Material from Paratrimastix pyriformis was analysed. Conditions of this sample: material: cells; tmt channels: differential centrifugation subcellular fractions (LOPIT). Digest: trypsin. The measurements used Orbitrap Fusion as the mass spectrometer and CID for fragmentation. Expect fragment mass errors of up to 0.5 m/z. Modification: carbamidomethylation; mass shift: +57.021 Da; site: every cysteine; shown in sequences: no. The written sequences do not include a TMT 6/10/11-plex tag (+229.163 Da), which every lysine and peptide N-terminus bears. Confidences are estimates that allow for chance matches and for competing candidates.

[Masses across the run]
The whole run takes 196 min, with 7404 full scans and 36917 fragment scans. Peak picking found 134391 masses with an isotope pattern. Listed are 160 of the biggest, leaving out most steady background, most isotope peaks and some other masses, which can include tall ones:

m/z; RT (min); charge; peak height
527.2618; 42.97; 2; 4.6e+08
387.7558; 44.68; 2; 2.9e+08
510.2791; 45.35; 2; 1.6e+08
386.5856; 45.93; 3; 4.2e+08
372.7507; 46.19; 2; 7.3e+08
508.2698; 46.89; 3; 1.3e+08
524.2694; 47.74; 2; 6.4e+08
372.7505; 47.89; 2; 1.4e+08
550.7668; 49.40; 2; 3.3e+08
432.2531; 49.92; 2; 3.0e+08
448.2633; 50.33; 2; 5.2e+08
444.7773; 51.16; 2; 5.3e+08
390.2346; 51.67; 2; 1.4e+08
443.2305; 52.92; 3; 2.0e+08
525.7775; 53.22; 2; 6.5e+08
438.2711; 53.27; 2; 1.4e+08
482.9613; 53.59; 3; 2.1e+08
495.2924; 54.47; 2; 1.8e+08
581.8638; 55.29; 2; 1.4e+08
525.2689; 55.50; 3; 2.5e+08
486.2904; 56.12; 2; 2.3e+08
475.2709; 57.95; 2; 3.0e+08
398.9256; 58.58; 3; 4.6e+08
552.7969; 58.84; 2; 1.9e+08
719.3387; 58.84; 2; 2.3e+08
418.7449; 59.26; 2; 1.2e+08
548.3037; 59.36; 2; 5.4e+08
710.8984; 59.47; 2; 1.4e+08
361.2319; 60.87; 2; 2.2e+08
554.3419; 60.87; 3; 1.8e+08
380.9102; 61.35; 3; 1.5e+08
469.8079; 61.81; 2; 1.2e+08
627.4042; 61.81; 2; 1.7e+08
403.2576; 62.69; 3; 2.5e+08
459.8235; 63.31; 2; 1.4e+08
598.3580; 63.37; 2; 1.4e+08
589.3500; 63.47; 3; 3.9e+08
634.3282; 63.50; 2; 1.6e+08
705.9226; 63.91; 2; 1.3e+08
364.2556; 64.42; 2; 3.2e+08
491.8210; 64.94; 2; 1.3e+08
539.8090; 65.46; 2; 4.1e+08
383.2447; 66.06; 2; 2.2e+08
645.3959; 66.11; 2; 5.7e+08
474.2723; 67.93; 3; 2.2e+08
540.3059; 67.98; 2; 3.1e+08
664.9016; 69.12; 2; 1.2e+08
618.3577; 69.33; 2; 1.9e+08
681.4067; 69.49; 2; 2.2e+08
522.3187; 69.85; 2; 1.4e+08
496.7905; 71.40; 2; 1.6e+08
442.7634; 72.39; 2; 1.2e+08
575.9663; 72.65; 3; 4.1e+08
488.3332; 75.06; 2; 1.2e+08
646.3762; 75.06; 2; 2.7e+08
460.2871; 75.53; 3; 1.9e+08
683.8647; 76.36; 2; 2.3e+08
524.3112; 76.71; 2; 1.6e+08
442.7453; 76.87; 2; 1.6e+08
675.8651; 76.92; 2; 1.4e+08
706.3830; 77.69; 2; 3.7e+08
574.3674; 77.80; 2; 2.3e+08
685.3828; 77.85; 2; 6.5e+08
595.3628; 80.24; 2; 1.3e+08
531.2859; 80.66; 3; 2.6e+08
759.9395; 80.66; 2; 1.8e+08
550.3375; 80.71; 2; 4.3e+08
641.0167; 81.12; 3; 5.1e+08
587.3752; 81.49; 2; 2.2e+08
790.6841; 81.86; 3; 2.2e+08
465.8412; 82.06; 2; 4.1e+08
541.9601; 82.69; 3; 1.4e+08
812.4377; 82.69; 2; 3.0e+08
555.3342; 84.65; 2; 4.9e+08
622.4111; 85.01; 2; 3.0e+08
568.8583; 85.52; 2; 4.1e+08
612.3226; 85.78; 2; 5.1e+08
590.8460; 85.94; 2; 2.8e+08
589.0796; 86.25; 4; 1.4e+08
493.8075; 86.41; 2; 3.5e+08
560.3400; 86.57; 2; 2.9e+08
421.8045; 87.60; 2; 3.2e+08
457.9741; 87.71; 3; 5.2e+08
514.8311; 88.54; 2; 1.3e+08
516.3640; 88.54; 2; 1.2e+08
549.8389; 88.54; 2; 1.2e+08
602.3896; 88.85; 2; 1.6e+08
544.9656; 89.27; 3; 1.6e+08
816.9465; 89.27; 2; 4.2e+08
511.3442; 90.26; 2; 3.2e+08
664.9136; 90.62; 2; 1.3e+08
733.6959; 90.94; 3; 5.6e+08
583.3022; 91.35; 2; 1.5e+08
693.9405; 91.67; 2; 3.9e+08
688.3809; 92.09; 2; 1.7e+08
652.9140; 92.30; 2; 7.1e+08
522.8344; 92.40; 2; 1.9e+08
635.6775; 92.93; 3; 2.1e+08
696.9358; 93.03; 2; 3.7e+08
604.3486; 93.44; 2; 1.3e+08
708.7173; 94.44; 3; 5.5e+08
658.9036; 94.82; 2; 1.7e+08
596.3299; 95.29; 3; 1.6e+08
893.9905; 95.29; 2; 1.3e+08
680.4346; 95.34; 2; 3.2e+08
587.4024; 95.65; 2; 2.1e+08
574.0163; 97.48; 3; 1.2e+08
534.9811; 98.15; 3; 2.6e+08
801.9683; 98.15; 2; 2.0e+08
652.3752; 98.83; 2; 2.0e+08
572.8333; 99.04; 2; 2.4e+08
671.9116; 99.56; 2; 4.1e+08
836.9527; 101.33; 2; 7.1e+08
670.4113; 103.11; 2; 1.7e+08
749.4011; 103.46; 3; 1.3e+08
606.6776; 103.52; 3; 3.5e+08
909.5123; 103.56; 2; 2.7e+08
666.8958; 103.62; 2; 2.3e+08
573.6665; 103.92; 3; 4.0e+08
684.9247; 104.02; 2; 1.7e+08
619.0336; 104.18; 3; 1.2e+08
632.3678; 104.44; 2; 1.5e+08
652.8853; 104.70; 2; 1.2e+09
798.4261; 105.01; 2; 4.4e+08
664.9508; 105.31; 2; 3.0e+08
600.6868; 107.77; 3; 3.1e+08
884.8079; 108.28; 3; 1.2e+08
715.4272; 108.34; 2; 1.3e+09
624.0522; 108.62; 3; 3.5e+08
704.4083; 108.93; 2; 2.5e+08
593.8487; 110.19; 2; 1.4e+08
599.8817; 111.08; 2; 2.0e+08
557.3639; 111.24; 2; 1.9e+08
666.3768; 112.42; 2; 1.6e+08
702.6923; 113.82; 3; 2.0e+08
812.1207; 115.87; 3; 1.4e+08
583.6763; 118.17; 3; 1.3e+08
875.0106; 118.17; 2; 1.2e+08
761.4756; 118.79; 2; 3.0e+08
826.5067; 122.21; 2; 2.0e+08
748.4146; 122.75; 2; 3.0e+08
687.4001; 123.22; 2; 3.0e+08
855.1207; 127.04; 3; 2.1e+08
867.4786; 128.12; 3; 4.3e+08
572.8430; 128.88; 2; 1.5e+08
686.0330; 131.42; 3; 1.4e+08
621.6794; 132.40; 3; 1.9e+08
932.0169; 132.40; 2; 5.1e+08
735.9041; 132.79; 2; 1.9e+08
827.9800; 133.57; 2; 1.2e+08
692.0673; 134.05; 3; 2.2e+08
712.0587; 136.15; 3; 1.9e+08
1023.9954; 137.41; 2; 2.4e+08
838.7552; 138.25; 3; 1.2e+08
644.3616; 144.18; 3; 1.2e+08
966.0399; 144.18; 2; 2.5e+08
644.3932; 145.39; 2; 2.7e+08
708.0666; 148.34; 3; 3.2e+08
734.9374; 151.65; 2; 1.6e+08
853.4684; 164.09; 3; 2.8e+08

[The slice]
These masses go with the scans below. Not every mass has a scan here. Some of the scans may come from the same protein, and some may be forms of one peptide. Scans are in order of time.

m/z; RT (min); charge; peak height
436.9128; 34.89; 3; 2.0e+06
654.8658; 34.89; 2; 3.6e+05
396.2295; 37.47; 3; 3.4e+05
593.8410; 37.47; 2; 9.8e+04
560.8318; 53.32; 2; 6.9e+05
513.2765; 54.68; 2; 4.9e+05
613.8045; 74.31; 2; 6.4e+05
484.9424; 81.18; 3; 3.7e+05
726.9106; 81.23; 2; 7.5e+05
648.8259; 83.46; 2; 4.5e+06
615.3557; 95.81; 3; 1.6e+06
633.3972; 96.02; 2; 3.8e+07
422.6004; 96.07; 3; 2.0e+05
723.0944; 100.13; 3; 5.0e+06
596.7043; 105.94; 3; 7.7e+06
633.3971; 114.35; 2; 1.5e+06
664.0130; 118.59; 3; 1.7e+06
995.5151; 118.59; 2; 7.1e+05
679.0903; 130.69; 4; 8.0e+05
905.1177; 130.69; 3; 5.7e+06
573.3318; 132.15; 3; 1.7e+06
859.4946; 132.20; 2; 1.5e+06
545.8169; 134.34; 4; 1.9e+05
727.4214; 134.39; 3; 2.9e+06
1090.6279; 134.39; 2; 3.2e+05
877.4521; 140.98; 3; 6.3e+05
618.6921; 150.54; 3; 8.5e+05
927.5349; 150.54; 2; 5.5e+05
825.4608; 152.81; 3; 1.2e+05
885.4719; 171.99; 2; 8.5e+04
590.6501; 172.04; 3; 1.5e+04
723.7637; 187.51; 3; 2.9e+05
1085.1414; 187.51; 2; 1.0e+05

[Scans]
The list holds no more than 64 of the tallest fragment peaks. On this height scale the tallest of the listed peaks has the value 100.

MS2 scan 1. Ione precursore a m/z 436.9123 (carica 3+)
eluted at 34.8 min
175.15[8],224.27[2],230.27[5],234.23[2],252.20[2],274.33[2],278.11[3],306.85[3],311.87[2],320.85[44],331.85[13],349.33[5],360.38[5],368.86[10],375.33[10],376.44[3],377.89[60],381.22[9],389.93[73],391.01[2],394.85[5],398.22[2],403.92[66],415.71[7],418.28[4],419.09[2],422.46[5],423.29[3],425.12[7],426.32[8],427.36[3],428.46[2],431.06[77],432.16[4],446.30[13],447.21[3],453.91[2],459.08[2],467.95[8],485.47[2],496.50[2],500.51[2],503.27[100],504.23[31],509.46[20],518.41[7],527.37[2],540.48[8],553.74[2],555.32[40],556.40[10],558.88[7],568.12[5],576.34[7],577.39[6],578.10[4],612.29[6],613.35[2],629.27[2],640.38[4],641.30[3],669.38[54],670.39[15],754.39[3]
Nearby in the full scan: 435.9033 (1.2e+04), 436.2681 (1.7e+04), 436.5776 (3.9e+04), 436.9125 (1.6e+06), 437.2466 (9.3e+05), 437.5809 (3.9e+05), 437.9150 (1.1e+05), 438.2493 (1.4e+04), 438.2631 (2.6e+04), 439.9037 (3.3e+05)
Best match: PVEGGHGATVR
Confidence: secure, 99%
Peak identities:
ion	m/z
y1	175.15
y3	375.33
y4	446.30
y5	503.27
y6	640.38
y6++	320.85
y7++	349.33
y8	754.39
y8++	377.89
b2	426.32
b3	555.32
b4	612.29
b5	669.38
b6++	403.92
b8++	467.95
b9++	518.41
y8-H2O++	368.86
b9-H2O++	509.46
parent-H2O+++	431.06
y3 M+1	376.44
b2 M+1	427.36
y4 M+1	447.21
y5 M+1	504.23
b3 M+1	556.40
b4 M+1	613.35
b5 M+1	670.39

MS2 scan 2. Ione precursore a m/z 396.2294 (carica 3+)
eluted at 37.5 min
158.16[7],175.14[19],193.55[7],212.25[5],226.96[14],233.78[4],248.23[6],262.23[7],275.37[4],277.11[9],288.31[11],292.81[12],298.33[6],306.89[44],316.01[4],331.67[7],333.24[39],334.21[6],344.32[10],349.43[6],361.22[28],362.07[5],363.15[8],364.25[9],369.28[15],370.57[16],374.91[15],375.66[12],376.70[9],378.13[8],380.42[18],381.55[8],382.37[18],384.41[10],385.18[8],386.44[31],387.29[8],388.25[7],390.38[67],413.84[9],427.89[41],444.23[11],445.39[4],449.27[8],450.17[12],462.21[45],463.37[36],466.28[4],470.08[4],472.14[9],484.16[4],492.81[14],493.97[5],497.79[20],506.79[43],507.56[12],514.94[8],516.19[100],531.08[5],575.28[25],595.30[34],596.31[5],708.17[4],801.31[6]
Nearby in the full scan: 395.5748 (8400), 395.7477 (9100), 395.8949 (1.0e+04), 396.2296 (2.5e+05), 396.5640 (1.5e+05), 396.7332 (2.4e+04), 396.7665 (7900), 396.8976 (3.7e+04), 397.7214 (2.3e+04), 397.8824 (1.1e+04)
Best match: RPELEASR
Confidence: secure, 99%
Peak identities:
ion	m/z
y1	175.14
y2	262.23
y3	333.24
y4	462.21
y5	575.28
y5++	288.31
b1	386.44
b3++	306.89
b4++	363.15
b5++	427.89
b7++	506.79
y4-H2O	444.23
b2-NH3	466.28
b7-H2O++	497.79
parent-H2O+++	390.38
b1 M+1	387.29
y4-H2O M+1	445.39

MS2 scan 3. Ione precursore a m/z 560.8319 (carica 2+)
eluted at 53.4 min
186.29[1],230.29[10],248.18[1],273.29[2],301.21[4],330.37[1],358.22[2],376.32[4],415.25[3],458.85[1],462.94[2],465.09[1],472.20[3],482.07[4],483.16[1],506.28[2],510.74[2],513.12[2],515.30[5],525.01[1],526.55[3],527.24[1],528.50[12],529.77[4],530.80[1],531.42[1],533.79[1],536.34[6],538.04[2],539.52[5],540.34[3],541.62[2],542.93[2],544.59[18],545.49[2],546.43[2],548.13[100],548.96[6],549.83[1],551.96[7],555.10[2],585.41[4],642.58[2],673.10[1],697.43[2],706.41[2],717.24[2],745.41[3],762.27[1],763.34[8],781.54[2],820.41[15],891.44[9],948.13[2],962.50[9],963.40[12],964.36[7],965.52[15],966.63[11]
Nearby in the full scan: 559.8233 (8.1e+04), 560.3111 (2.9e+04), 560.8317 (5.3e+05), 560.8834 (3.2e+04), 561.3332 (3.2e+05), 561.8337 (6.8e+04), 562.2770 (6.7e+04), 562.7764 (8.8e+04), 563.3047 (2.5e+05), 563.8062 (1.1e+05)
Best match: AGGGLCK
Confidence: probable, 90%
Peak identities:
ion	m/z
y1	376.32
y2	536.34
y4	706.41
y5	763.34
y6	820.41
b1	301.21
b3	415.25
b4	472.20
b5	585.41
b6	745.41
a1	273.29
parent-H2O++	551.96

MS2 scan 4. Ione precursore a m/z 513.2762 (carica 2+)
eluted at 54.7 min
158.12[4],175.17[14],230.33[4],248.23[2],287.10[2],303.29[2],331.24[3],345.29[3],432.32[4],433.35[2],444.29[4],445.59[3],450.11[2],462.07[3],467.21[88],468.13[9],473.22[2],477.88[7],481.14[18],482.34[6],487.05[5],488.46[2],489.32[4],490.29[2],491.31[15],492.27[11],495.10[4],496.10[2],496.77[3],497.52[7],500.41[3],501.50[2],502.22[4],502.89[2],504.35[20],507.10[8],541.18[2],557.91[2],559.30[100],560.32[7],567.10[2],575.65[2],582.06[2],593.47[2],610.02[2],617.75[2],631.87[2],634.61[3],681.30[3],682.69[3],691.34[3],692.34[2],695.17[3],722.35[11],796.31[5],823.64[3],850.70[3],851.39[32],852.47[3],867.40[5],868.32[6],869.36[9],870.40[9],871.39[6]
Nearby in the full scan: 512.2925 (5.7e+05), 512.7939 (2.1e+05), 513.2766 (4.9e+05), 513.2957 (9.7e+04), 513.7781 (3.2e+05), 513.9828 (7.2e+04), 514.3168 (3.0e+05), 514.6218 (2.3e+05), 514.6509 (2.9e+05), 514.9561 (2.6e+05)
Best match: not identified

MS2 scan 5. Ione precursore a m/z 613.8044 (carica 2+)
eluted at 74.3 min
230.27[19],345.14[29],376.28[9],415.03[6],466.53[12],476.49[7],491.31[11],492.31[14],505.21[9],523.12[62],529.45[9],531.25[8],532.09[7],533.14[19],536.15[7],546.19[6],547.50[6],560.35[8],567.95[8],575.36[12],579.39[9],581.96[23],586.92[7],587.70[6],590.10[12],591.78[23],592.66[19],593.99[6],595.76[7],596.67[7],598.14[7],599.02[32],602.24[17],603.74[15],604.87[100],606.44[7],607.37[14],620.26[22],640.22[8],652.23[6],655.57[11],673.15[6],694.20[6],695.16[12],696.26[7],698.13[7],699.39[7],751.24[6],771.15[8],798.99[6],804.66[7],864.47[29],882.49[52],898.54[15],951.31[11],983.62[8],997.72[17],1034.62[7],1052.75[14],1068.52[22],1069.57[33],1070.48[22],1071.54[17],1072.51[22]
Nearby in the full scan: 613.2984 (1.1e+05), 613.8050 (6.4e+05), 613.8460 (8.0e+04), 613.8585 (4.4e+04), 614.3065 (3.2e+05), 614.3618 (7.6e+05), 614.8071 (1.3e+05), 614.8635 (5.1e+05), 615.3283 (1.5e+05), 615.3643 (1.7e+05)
Best match: DGMSPFSTR
Confidence: favoured, 80%
Next best: something else (outside chance, 20%)
Peak identities:
ion	m/z
y5	607.37
y8	882.49
b3	533.14
b4	620.26
b6	864.47
b7	951.31
y4-H2O	492.31
b4-H2O	602.24
b5-H2O	699.39
b8-H2O	1034.62
a3	505.21
b1 or y3-H2O	345.14
parent-H2O++	604.87

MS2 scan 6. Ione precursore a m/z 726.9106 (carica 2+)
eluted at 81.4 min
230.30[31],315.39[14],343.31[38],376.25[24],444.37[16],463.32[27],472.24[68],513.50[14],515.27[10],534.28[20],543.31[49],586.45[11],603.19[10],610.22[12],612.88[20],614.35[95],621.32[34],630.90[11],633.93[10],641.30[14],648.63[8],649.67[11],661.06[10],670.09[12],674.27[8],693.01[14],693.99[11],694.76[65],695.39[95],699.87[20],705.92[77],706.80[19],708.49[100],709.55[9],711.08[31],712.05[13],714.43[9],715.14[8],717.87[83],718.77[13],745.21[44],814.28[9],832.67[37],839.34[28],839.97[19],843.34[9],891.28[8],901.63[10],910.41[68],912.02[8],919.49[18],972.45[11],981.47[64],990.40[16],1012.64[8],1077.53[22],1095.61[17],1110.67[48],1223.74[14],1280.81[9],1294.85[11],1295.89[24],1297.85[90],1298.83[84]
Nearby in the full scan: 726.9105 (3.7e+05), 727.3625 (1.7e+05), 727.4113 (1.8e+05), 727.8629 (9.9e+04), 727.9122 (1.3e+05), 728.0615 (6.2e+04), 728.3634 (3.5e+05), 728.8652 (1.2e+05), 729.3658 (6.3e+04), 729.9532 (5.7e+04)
Best match: LEAAMSSASK
Confidence: secure, 99%
Peak identities:
ion	m/z
y1	376.25
y2	463.32
y3	534.28
y4	621.32
y5	708.49
y6	839.34
y7	910.41
y8	981.47
y9	1110.67
b1	343.31
b2	472.24
b3	543.31
b4	614.35
b7	919.49
b8	990.40
b9	1077.53
b8-H2O	972.45
a2	444.37
a3	515.27
parent-H2O++	717.87
y5 M+1	709.55

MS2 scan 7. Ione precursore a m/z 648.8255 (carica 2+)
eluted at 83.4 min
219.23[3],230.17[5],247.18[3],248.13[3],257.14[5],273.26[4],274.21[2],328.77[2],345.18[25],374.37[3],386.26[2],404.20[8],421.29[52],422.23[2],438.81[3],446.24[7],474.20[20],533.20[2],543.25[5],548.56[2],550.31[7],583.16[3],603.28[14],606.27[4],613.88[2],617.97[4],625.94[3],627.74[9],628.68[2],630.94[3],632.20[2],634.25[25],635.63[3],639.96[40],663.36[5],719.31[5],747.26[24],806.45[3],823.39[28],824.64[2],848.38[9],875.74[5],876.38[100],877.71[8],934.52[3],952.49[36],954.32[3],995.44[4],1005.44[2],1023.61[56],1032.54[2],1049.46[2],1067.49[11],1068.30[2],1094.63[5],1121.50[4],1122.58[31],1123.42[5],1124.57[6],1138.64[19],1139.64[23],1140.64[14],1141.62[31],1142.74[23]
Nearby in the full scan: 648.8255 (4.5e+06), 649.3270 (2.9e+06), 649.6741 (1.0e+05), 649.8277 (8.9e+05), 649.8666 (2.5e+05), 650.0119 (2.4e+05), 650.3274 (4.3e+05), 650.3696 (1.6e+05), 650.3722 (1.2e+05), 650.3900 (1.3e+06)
Best match: DECIEFVR
Confidence: secure, 99%
Peak identities:
ion	m/z
y2	274.21
y3	421.29
y4	550.31
y5	663.36
y6	823.39
y7	952.49
b1	345.18
b2	474.20
b3	634.25
b4	747.26
b5	876.38
b6	1023.61
b7	1122.58
y2-NH3	257.14
y3-NH3	404.20
y4-NH3	533.20
y6-NH3	806.45
y7-H2O	934.52
b6-H2O	1005.44
a2	446.24
a3	606.27
a4	719.31
a5	848.38
a6	995.44
parent-H2O++	639.96
y3 M+1	422.23
b7 M+1	1123.42

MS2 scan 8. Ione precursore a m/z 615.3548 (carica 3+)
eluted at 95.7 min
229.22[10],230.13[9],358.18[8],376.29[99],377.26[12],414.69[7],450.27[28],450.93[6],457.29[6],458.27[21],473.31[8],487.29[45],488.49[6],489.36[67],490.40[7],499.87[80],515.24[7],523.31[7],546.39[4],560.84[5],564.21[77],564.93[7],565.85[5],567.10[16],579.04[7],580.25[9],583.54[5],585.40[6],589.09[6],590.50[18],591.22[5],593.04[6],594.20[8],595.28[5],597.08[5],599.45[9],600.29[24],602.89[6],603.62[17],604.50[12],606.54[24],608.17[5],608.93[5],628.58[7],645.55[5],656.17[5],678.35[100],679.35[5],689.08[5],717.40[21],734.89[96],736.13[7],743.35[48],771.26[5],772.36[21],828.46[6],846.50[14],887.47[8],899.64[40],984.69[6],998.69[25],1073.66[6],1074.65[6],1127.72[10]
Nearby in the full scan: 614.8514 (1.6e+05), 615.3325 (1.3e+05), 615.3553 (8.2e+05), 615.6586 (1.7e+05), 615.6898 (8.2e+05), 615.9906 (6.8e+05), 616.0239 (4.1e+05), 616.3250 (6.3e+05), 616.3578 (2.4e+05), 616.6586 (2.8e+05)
Best match: VQDQAGAVEVEIK
Confidence: secure, 99%
Peak identities:
ion	m/z
y1	376.29
y2	489.36
y4	717.40
y5	846.50
y6++	473.31
y8	1073.66
b2	457.29
b2++	229.22
b5	771.26
b6	828.46
b7	899.64
b7++	450.27
b8	998.69
b8++	499.87
b9	1127.72
b9++	564.21
b11++	678.35
b12++	734.89
y1-H2O	358.18
y3-H2O	600.29
y1 M+1	377.26
y2 M+1	490.40

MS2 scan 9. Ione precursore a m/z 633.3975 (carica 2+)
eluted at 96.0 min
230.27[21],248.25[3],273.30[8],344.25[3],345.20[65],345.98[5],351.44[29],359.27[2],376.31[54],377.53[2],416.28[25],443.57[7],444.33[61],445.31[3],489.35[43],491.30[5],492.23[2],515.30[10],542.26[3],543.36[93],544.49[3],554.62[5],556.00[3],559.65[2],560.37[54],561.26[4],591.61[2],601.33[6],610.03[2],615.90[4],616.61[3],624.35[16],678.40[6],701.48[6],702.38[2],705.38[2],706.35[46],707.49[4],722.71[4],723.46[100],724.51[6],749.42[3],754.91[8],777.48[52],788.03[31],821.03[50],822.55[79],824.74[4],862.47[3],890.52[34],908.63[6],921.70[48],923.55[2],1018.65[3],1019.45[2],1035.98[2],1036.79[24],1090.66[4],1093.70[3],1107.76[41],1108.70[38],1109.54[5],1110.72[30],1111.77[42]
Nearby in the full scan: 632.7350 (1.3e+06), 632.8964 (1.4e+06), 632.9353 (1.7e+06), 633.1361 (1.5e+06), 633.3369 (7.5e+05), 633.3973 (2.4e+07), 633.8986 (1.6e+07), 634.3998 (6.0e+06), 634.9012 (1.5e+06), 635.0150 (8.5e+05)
Best match: TIFDAIK
Confidence: probable, 85%
Next best: something else (outside chance, 15%)
Peak identities:
ion	m/z
y1	376.31
y2	489.35
y3	560.37
y5	822.55
b2	444.33
b4	706.35
b5	777.48
b6	890.52
y1-NH3	359.27
y3-NH3	543.36
a2	416.28
a4	678.40
a5	749.42
parent-H2O++	624.35
b2 M+1	445.31
y3-NH3 M+1	544.49
y3 M+1	561.26
b4 M+1	707.49

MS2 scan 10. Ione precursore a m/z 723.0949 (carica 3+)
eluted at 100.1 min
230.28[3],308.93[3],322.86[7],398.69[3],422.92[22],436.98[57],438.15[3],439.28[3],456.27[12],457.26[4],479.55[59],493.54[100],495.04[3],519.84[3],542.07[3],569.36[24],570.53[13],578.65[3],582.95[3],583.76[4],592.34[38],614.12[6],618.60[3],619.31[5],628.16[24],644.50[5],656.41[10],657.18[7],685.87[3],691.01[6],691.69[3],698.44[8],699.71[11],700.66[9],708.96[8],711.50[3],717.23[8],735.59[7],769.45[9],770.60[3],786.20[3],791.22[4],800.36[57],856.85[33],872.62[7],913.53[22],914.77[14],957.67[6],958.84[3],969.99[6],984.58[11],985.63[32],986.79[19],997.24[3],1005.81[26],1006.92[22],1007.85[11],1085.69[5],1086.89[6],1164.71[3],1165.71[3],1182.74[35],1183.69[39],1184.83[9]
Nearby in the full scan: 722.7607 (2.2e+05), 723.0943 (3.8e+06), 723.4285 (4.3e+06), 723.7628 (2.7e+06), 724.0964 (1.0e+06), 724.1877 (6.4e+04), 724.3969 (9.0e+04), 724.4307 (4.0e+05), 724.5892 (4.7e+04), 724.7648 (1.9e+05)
Best match: GKPMIPTAGSAEIPLAR
Confidence: secure, 99%
Peak identities:
ion	m/z
y4	456.27
y5	569.36
y6	698.44
y7	769.45
y9	913.53
y10	984.58
y11	1085.69
y12	1182.74
b2	644.50
b2++	322.86
b4	872.62
b4++	436.98
b5	985.63
b5++	493.54
b7	1183.69
b8++	628.16
b9++	656.41
b10++	699.71
b11++	735.59
b12++	800.36
b13++	856.85
b16++	997.24
y4-NH3	439.28
b10-H2O++	691.01
a5	957.67
parent-H2O+++	717.23
y7 M+1	770.60
b5 M+1	986.79
b7 M+1	1184.83

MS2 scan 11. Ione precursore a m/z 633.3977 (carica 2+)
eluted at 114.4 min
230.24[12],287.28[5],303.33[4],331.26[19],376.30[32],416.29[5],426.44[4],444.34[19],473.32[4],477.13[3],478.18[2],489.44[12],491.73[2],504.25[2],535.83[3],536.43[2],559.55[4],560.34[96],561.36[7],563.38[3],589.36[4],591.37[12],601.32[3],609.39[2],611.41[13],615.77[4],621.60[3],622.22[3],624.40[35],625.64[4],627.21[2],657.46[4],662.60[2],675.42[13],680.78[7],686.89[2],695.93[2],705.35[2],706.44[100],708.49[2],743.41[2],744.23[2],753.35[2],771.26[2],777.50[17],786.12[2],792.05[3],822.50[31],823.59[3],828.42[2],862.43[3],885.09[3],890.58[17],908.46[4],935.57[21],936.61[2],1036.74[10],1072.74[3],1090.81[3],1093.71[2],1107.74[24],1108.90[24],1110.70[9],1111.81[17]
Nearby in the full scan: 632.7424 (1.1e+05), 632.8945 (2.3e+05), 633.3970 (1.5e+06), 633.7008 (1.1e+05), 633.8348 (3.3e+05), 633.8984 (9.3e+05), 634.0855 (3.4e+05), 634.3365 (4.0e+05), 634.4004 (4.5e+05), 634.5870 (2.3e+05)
The same precursor as scan 9, but 18 min later. The peaks in common include that scan's b2, b4, b5, b6, y1, y2, y3 and y5.
Best match: TIFDAIK
Confidence: secure, 99%
Peak identities:
ion	m/z
y1	376.30
y2	489.44
y3	560.34
y4	675.42
y5	822.50
y6	935.57
b1	331.26
b2	444.34
b3	591.37
b4	706.44
b5	777.50
b6	890.58
y4-H2O	657.46
b2-H2O	426.44
a1	303.33
a2	416.29
a3	563.38
parent-H2O++	624.40
y3 M+1	561.36
y5 M+1	823.59
y6 M+1	936.61

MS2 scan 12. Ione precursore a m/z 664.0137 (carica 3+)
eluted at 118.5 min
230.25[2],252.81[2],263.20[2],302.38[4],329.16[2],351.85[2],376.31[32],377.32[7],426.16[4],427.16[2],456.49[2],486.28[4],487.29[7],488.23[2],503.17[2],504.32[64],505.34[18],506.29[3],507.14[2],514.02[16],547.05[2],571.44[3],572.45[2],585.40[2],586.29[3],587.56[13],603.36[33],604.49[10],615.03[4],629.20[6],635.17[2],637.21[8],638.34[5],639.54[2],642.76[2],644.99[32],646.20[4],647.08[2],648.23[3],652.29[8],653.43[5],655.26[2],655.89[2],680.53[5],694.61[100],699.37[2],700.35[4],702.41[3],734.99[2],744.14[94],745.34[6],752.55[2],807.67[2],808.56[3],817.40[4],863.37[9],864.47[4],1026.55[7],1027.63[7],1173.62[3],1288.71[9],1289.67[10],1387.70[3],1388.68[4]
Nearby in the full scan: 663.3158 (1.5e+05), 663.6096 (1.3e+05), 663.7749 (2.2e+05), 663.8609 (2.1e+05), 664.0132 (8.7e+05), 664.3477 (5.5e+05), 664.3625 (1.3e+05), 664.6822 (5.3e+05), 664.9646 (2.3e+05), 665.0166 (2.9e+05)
Best match: EDYPEYFDVVQK
Confidence: secure, 99%
Peak identities:
ion	m/z
y1	376.31
y2	504.32
y3	603.36
y3++	302.38
y4	702.41
y4++	351.85
y5	817.40
b3	637.21
b5	863.37
b6	1026.55
b6++	514.02
b7	1173.62
b7++	587.56
b8	1288.71
b8++	644.99
b9	1387.70
b9++	694.61
b10++	744.14
y2-H2O	486.28
y2-NH3	487.29
y3-H2O	585.40
y3-NH3	586.29
b10-H2O++	734.99
y1 M+1	377.32
y2-NH3 M+1	488.23
y2 M+1	505.34
y3 M+1	604.49
b5 M+1	864.47

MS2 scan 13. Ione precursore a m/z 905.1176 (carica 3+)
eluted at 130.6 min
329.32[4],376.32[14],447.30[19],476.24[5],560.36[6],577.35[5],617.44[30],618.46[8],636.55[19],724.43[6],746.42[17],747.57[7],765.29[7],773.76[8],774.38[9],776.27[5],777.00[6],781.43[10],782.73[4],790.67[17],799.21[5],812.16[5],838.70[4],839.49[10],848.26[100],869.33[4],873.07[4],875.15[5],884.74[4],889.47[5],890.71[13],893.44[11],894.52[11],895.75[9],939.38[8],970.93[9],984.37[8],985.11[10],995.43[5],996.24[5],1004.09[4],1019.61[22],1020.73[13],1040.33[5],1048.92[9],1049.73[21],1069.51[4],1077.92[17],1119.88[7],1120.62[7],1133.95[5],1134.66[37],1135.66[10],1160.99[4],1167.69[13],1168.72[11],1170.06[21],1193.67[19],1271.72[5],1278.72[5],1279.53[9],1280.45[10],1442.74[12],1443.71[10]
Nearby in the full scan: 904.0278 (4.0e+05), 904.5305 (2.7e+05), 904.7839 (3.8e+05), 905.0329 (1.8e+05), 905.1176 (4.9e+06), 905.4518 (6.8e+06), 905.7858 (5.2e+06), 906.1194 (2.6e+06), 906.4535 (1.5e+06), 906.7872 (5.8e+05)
Best match: VFTFGLGTDCDHDLCEGLAK
Confidence: secure, 99%
Peak identities:
ion	m/z
y1	376.32
y2	447.30
y3	560.36
y4	617.44
y5	746.42
y7	1019.61
y8	1134.66
y9	1271.72
y9++	636.55
y11++	773.76
y16++	995.43
b1	329.32
b2	476.24
b3	577.35
b4	724.43
b5	781.43
b6	894.52
b9	1167.69
b11	1442.74
b12++	790.67
b13++	848.26
b16++	1048.92
b17++	1077.92
b18++	1133.95
y6-NH3	889.47
y13-H2O++	873.07
y4 M+1	618.46
y5 M+1	747.57
y7 M+1	1020.73
y8 M+1	1135.66
b9 M+1	1168.72
b11 M+1	1443.71

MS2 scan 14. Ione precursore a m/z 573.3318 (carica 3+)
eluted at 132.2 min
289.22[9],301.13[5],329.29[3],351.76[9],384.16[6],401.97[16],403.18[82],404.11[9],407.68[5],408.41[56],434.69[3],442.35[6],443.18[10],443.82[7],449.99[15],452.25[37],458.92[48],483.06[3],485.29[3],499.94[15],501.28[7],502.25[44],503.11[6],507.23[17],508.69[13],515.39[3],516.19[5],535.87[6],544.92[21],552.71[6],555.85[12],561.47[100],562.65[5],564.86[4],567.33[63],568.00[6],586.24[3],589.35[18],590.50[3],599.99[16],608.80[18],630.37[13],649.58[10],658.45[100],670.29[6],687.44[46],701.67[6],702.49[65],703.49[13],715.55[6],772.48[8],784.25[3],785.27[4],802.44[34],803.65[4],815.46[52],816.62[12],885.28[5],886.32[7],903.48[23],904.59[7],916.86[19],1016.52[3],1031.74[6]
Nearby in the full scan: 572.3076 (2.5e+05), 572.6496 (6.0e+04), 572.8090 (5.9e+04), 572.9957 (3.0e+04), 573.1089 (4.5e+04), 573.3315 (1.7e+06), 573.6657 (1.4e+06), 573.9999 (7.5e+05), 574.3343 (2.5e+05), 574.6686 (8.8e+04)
Best match: VIFLLTDGQVNNR
Confidence: secure, 99%
Peak identities:
ion	m/z
y2	289.22
y3	403.18
y4	502.25
y5	630.37
y6	687.44
y7	802.44
y7++	401.97
y8	903.48
y8++	452.25
y9	1016.52
y9++	508.69
b1	329.29
b2	442.35
b3	589.35
b4	702.49
b4++	351.76
b5	815.46
b5++	408.41
b6++	458.92
b7	1031.74
b8++	544.92
b9++	608.80
b10++	658.45
b11++	715.55
b12++	772.48
y4-NH3	485.29
y9-H2O++	499.94
b6-H2O++	449.99
b8-H2O++	535.87
b9-H2O++	599.99
b10-H2O++	649.58
a3	561.47
parent-H2O+++	567.33
y3 M+1	404.11
y4 M+1	503.11
b3 M+1	590.50
b4 M+1	703.49
b5 M+1	816.62
y8 M+1	904.59

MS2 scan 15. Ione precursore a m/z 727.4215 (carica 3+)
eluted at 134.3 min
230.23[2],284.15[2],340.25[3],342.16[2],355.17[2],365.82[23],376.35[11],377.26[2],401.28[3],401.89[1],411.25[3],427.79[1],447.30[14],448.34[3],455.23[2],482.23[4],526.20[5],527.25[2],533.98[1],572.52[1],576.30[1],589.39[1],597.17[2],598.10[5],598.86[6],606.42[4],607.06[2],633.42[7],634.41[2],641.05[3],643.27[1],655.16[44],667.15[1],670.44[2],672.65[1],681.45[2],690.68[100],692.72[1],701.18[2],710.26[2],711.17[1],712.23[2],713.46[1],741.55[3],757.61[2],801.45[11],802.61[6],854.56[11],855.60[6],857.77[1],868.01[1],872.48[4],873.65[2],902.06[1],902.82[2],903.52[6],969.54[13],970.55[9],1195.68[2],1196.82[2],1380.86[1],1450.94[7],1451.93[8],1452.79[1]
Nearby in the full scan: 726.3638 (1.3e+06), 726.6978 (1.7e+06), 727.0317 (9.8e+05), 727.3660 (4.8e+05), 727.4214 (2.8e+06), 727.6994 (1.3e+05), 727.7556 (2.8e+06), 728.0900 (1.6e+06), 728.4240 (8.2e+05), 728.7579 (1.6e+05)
Best match: ALQGAAIDPELAAPWAK
Confidence: secure, 99%
Peak identities:
ion	m/z
y1	376.35
y2	447.30
y3	633.42
y4++	365.82
y5	801.45
y5++	401.28
y6	872.48
y9++	606.42
b5	670.44
b6	741.55
b7	854.56
b8	969.54
b10	1195.68
b11++	655.16
b12++	690.68
b13	1450.94
b12-H2O++	681.45
y1 M+1	377.26
y2 M+1	448.34
y3 M+1	634.41
y5 M+1	802.61
b7 M+1	855.60
y6 M+1	873.65
b8 M+1	970.55

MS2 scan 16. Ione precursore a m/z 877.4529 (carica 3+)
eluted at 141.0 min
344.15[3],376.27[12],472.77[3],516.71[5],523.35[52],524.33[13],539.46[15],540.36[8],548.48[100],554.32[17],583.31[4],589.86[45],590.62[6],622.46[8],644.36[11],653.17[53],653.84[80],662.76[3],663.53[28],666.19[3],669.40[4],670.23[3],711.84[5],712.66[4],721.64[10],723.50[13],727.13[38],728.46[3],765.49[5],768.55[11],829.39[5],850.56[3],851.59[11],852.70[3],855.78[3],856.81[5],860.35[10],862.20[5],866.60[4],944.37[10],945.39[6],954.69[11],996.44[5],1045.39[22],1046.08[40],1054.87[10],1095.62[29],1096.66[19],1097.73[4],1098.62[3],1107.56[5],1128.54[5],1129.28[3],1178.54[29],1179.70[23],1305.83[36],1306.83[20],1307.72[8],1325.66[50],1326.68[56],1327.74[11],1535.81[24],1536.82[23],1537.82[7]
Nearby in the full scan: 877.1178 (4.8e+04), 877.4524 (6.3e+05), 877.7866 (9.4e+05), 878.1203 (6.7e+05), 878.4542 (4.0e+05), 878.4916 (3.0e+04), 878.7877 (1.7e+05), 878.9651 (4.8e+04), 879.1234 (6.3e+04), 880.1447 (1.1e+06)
Best match: NPVECDYAFPLPM[+15.9949]GATVFK
Confidence: secure, 99%
Peak identities:
ion	m/z
y1	376.27
y2	523.35
y3	622.46
y4	723.50
y6	851.59
y8	1095.62
y8++	548.48
y10	1305.83
y10++	653.84
y11++	727.13
y16++	1046.08
b1	344.15
b3	540.36
b4	669.40
b5	829.39
b6	944.37
b6++	472.77
b7	1107.56
b7++	554.32
b8	1178.54
b8++	589.86
b9	1325.66
b9++	663.53
b10++	711.84
b11	1535.81
b11++	768.55
b15++	954.69
b17++	1054.87
y10-H2O++	644.36
y2 M+1	524.33
y6 M+1	852.70
b6 M+1	945.39
y8 M+1	1096.66
b8 M+1	1179.70
y10 M+1	1306.83
b11 M+1	1536.82

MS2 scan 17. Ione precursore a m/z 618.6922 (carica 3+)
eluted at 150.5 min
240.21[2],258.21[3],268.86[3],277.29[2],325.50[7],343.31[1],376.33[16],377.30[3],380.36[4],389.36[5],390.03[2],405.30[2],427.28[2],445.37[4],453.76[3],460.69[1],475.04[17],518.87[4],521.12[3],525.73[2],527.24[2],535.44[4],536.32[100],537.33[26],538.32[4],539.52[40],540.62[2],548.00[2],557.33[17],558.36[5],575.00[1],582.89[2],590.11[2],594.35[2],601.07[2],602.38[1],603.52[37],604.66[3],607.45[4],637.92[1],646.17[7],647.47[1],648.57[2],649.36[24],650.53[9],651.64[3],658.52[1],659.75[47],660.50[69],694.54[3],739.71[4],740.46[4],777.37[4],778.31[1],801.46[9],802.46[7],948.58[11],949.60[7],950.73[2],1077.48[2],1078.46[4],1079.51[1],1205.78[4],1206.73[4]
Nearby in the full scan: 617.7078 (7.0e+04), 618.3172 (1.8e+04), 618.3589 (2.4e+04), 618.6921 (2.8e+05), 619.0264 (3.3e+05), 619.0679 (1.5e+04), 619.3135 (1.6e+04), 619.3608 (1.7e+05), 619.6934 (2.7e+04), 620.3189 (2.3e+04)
Best match: ITLPFFEQICK
Confidence: secure, 99%
Peak identities:
ion	m/z
y1	376.33
y2	536.32
y3	649.36
y4	777.37
y4++	389.36
y5++	453.76
b3	557.33
b5	801.46
b6	948.58
b6++	475.04
b7++	539.52
b8	1205.78
b8++	603.52
b9++	659.75
y1 M+1	377.30
y2 M+1	537.33
b3 M+1	558.36
y3 M+1	650.53
y4 M+1	778.31
b6 M+1	949.60

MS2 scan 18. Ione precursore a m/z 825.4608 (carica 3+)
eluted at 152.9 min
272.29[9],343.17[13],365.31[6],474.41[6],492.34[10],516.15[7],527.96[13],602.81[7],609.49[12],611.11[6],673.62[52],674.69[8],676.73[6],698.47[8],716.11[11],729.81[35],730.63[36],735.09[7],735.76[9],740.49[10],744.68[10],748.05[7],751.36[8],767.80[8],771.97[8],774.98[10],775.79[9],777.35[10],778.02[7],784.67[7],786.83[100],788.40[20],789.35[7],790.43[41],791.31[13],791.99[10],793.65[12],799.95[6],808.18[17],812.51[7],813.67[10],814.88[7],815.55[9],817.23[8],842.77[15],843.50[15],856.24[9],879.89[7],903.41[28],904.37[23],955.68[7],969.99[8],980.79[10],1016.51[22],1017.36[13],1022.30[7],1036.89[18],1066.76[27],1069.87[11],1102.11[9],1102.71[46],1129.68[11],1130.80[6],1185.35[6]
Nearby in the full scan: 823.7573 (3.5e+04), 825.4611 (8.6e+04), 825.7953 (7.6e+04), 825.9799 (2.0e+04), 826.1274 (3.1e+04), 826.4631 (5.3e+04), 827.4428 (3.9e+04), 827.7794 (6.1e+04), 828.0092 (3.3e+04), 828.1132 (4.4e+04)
Best match: RLDDIVLYQLLLCDTAAPR
Confidence: secure, 99%
Peak identities:
ion	m/z
y2	272.29
y3	343.17
y7	790.43
y8	903.41
y9	1016.51
y10	1129.68
y13++	767.80
y14++	817.23
b4++	365.31
b7++	527.96
b8++	609.49
b9++	673.62
b10++	729.81
b11++	786.83
b12++	843.50
b14++	980.79
b16++	1066.76
b17++	1102.11
y14-H2O++	808.18
b15-H2O++	1022.30
y7 M+1	791.31
y9 M+1	1017.36
y10 M+1	1130.80

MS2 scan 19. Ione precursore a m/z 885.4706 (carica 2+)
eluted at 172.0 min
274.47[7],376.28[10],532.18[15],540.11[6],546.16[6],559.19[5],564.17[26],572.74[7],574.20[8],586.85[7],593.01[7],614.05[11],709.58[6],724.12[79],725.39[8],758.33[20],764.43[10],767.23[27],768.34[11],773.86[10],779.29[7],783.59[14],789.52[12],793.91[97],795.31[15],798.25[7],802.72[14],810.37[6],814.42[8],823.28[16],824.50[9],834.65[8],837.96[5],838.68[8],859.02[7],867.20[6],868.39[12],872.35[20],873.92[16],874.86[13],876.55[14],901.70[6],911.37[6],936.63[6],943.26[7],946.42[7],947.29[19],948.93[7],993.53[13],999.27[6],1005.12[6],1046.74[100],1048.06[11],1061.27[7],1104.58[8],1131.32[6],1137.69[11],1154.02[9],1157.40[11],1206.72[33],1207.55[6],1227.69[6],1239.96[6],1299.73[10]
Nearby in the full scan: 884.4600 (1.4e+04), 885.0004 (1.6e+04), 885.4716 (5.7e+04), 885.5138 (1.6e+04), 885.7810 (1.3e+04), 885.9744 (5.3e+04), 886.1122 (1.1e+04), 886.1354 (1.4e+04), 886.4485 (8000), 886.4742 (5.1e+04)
Best match: LSLAYGLVCPETAF
Confidence: secure, 99%
Peak identities:
ion	m/z
y5	564.17
y6	724.12
y7	823.28
y9	993.53
y11	1227.69
b6	834.65
b7	947.29
b8	1046.74
b9	1206.72
y5-H2O	546.16
parent-H2O++	876.55
b9 M+1	1207.55

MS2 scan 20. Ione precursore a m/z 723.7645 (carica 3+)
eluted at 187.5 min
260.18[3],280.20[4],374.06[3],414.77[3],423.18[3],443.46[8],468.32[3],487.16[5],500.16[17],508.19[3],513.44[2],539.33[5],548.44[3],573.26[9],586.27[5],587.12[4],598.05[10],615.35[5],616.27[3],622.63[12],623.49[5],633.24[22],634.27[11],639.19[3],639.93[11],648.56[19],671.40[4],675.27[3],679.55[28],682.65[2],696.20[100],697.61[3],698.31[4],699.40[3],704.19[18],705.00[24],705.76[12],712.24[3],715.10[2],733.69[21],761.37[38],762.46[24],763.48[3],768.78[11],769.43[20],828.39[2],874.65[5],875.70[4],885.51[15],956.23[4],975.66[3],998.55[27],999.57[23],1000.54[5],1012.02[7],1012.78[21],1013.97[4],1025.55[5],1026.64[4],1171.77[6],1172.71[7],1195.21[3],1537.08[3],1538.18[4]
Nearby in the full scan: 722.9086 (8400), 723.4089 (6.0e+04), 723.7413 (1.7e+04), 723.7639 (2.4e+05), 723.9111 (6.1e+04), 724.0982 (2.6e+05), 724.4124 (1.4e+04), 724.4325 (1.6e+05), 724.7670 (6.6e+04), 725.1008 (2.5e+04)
Best match: ATALIEGLPVTLGAPIYIQ
Confidence: secure, 99%
Peak identities:
ion	m/z
y2	260.18
y3	423.18
y5	633.24
y7	761.37
b4	586.27
b6	828.39
b7	885.51
b8	998.55
b9++	548.44
b10++	598.05
b11++	648.56
b12++	705.00
b13++	733.69
b14++	769.43
b18++	1012.02
y5-H2O	615.35
b9-H2O++	539.33
b12-H2O++	696.20
y5 M+1	634.27
y7 M+1	762.46

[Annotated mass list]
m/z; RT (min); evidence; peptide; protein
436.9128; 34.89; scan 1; PVEGGHGATVR; Vault protein inter-alpha-trypsin domain (A0ABQ8ULP1)
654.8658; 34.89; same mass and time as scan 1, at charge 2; PVEGGHGATVR; Vault protein inter-alpha-trypsin domain (A0ABQ8ULP1)
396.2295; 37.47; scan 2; RPELEASR; Structural maintenance of chromosomes protein (A0ABQ8UIM5)
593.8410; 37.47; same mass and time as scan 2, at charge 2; RPELEASR; Structural maintenance of chromosomes protein (A0ABQ8UIM5)
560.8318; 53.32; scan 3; AGGGLCK; Vault protein inter-alpha-trypsin domain (A0ABQ8ULP1)
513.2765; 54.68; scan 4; no label; -
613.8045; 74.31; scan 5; DGMSPFSTR (uncertain); Thymus-specific serine protease (A0ABQ8U7Y3), if the peptide is right
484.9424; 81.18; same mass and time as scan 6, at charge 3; LEAAMSSASK; Structural maintenance of chromosomes protein (A0ABQ8UIM5)
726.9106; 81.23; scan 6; LEAAMSSASK; Structural maintenance of chromosomes protein (A0ABQ8UIM5)
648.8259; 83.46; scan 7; DECIEFVR; Vault protein inter-alpha-trypsin domain (A0ABQ8ULP1)
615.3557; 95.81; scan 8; VQDQAGAVEVEIK; Structural maintenance of chromosomes protein (A0ABQ8UIM5)
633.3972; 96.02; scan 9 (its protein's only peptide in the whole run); TIFDAIK; Alpha-1,6-mannosyl-glycoprotein 2-beta-N-acetylglucosaminyltransferase (A0ABQ8US04) (rests on one peptide)
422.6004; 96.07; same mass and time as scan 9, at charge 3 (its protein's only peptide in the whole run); TIFDAIK; Alpha-1,6-mannosyl-glycoprotein 2-beta-N-acetylglucosaminyltransferase (A0ABQ8US04) (rests on one peptide)
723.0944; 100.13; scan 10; GKPMIPTAGSAEIPLAR; Vault protein inter-alpha-trypsin domain (A0ABQ8ULP1)
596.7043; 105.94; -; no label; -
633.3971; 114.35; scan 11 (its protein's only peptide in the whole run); TIFDAIK; Alpha-1,6-mannosyl-glycoprotein 2-beta-N-acetylglucosaminyltransferase (A0ABQ8US04) (rests on one peptide)
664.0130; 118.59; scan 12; EDYPEYFDVVQK; Thymus-specific serine protease (A0ABQ8U7Y3)
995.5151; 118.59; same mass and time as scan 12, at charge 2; EDYPEYFDVVQK; Thymus-specific serine protease (A0ABQ8U7Y3)
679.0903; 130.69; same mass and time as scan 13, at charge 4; VFTFGLGTDCDHDLCEGLAK; Vault protein inter-alpha-trypsin domain (A0ABQ8ULP1)
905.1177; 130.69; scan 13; VFTFGLGTDCDHDLCEGLAK; Vault protein inter-alpha-trypsin domain (A0ABQ8ULP1)
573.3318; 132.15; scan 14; VIFLLTDGQVNNR; Vault protein inter-alpha-trypsin domain (A0ABQ8ULP1)
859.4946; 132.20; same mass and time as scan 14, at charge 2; VIFLLTDGQVNNR; Vault protein inter-alpha-trypsin domain (A0ABQ8ULP1)
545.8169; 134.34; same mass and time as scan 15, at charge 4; ALQGAAIDPELAAPWAK; Vault protein inter-alpha-trypsin domain (A0ABQ8ULP1)
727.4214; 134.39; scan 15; ALQGAAIDPELAAPWAK; Vault protein inter-alpha-trypsin domain (A0ABQ8ULP1)
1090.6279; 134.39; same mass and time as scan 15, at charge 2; ALQGAAIDPELAAPWAK; Vault protein inter-alpha-trypsin domain (A0ABQ8ULP1)
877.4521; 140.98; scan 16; NPVECDYAFPLPM[+15.9949]GATVFK; Vault protein inter-alpha-trypsin domain (A0ABQ8ULP1)
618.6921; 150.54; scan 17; ITLPFFEQICK; Thymus-specific serine protease (A0ABQ8U7Y3)
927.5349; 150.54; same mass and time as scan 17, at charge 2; ITLPFFEQICK; Thymus-specific serine protease (A0ABQ8U7Y3)
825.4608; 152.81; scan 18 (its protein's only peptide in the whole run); RLDDIVLYQLLLCDTAAPR; Regulator of telomere elongation helicase 1 (A0ABQ8UQ93) (rests on one peptide)
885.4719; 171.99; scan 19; LSLAYGLVCPETAF; Vault protein inter-alpha-trypsin domain (A0ABQ8ULP1)
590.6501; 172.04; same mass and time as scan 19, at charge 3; LSLAYGLVCPETAF; Vault protein inter-alpha-trypsin domain (A0ABQ8ULP1)
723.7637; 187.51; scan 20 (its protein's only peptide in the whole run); ATALIEGLPVTLGAPIYIQ; DUF541 domain-containing protein (A0ABQ8UTR7) (rests on one peptide)
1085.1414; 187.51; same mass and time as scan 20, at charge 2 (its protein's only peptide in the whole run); ATALIEGLPVTLGAPIYIQ; DUF541 domain-containing protein (A0ABQ8UTR7) (rests on one peptide)

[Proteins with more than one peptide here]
- Scans 1, 3, 7, 10, 13, 14, 15, 16 and 19: 9 peptides of Vault protein inter-alpha-trypsin domain (PAPYR_5583, A0ABQ8ULP1). These scans cover residues 16-32, 58-76, 207-217, 372-392, 400-426, 512-525 and 953-969 of its 975 residues.
- Scans 2, 6 and 8: 3 peptides of Structural maintenance of chromosomes protein (PAPYR_5151, A0ABQ8UIM5). These scans cover residues 335-344, 482-489 and 1048-1060 of its 1541 residues.
- Scans 12 and 17: 2 peptides of Thymus-specific serine protease (PAPYR_9586, A0ABQ8U7Y3). These scans cover residues 201-212 and 370-380 of its 1558 residues. Scan 5 may belong here too.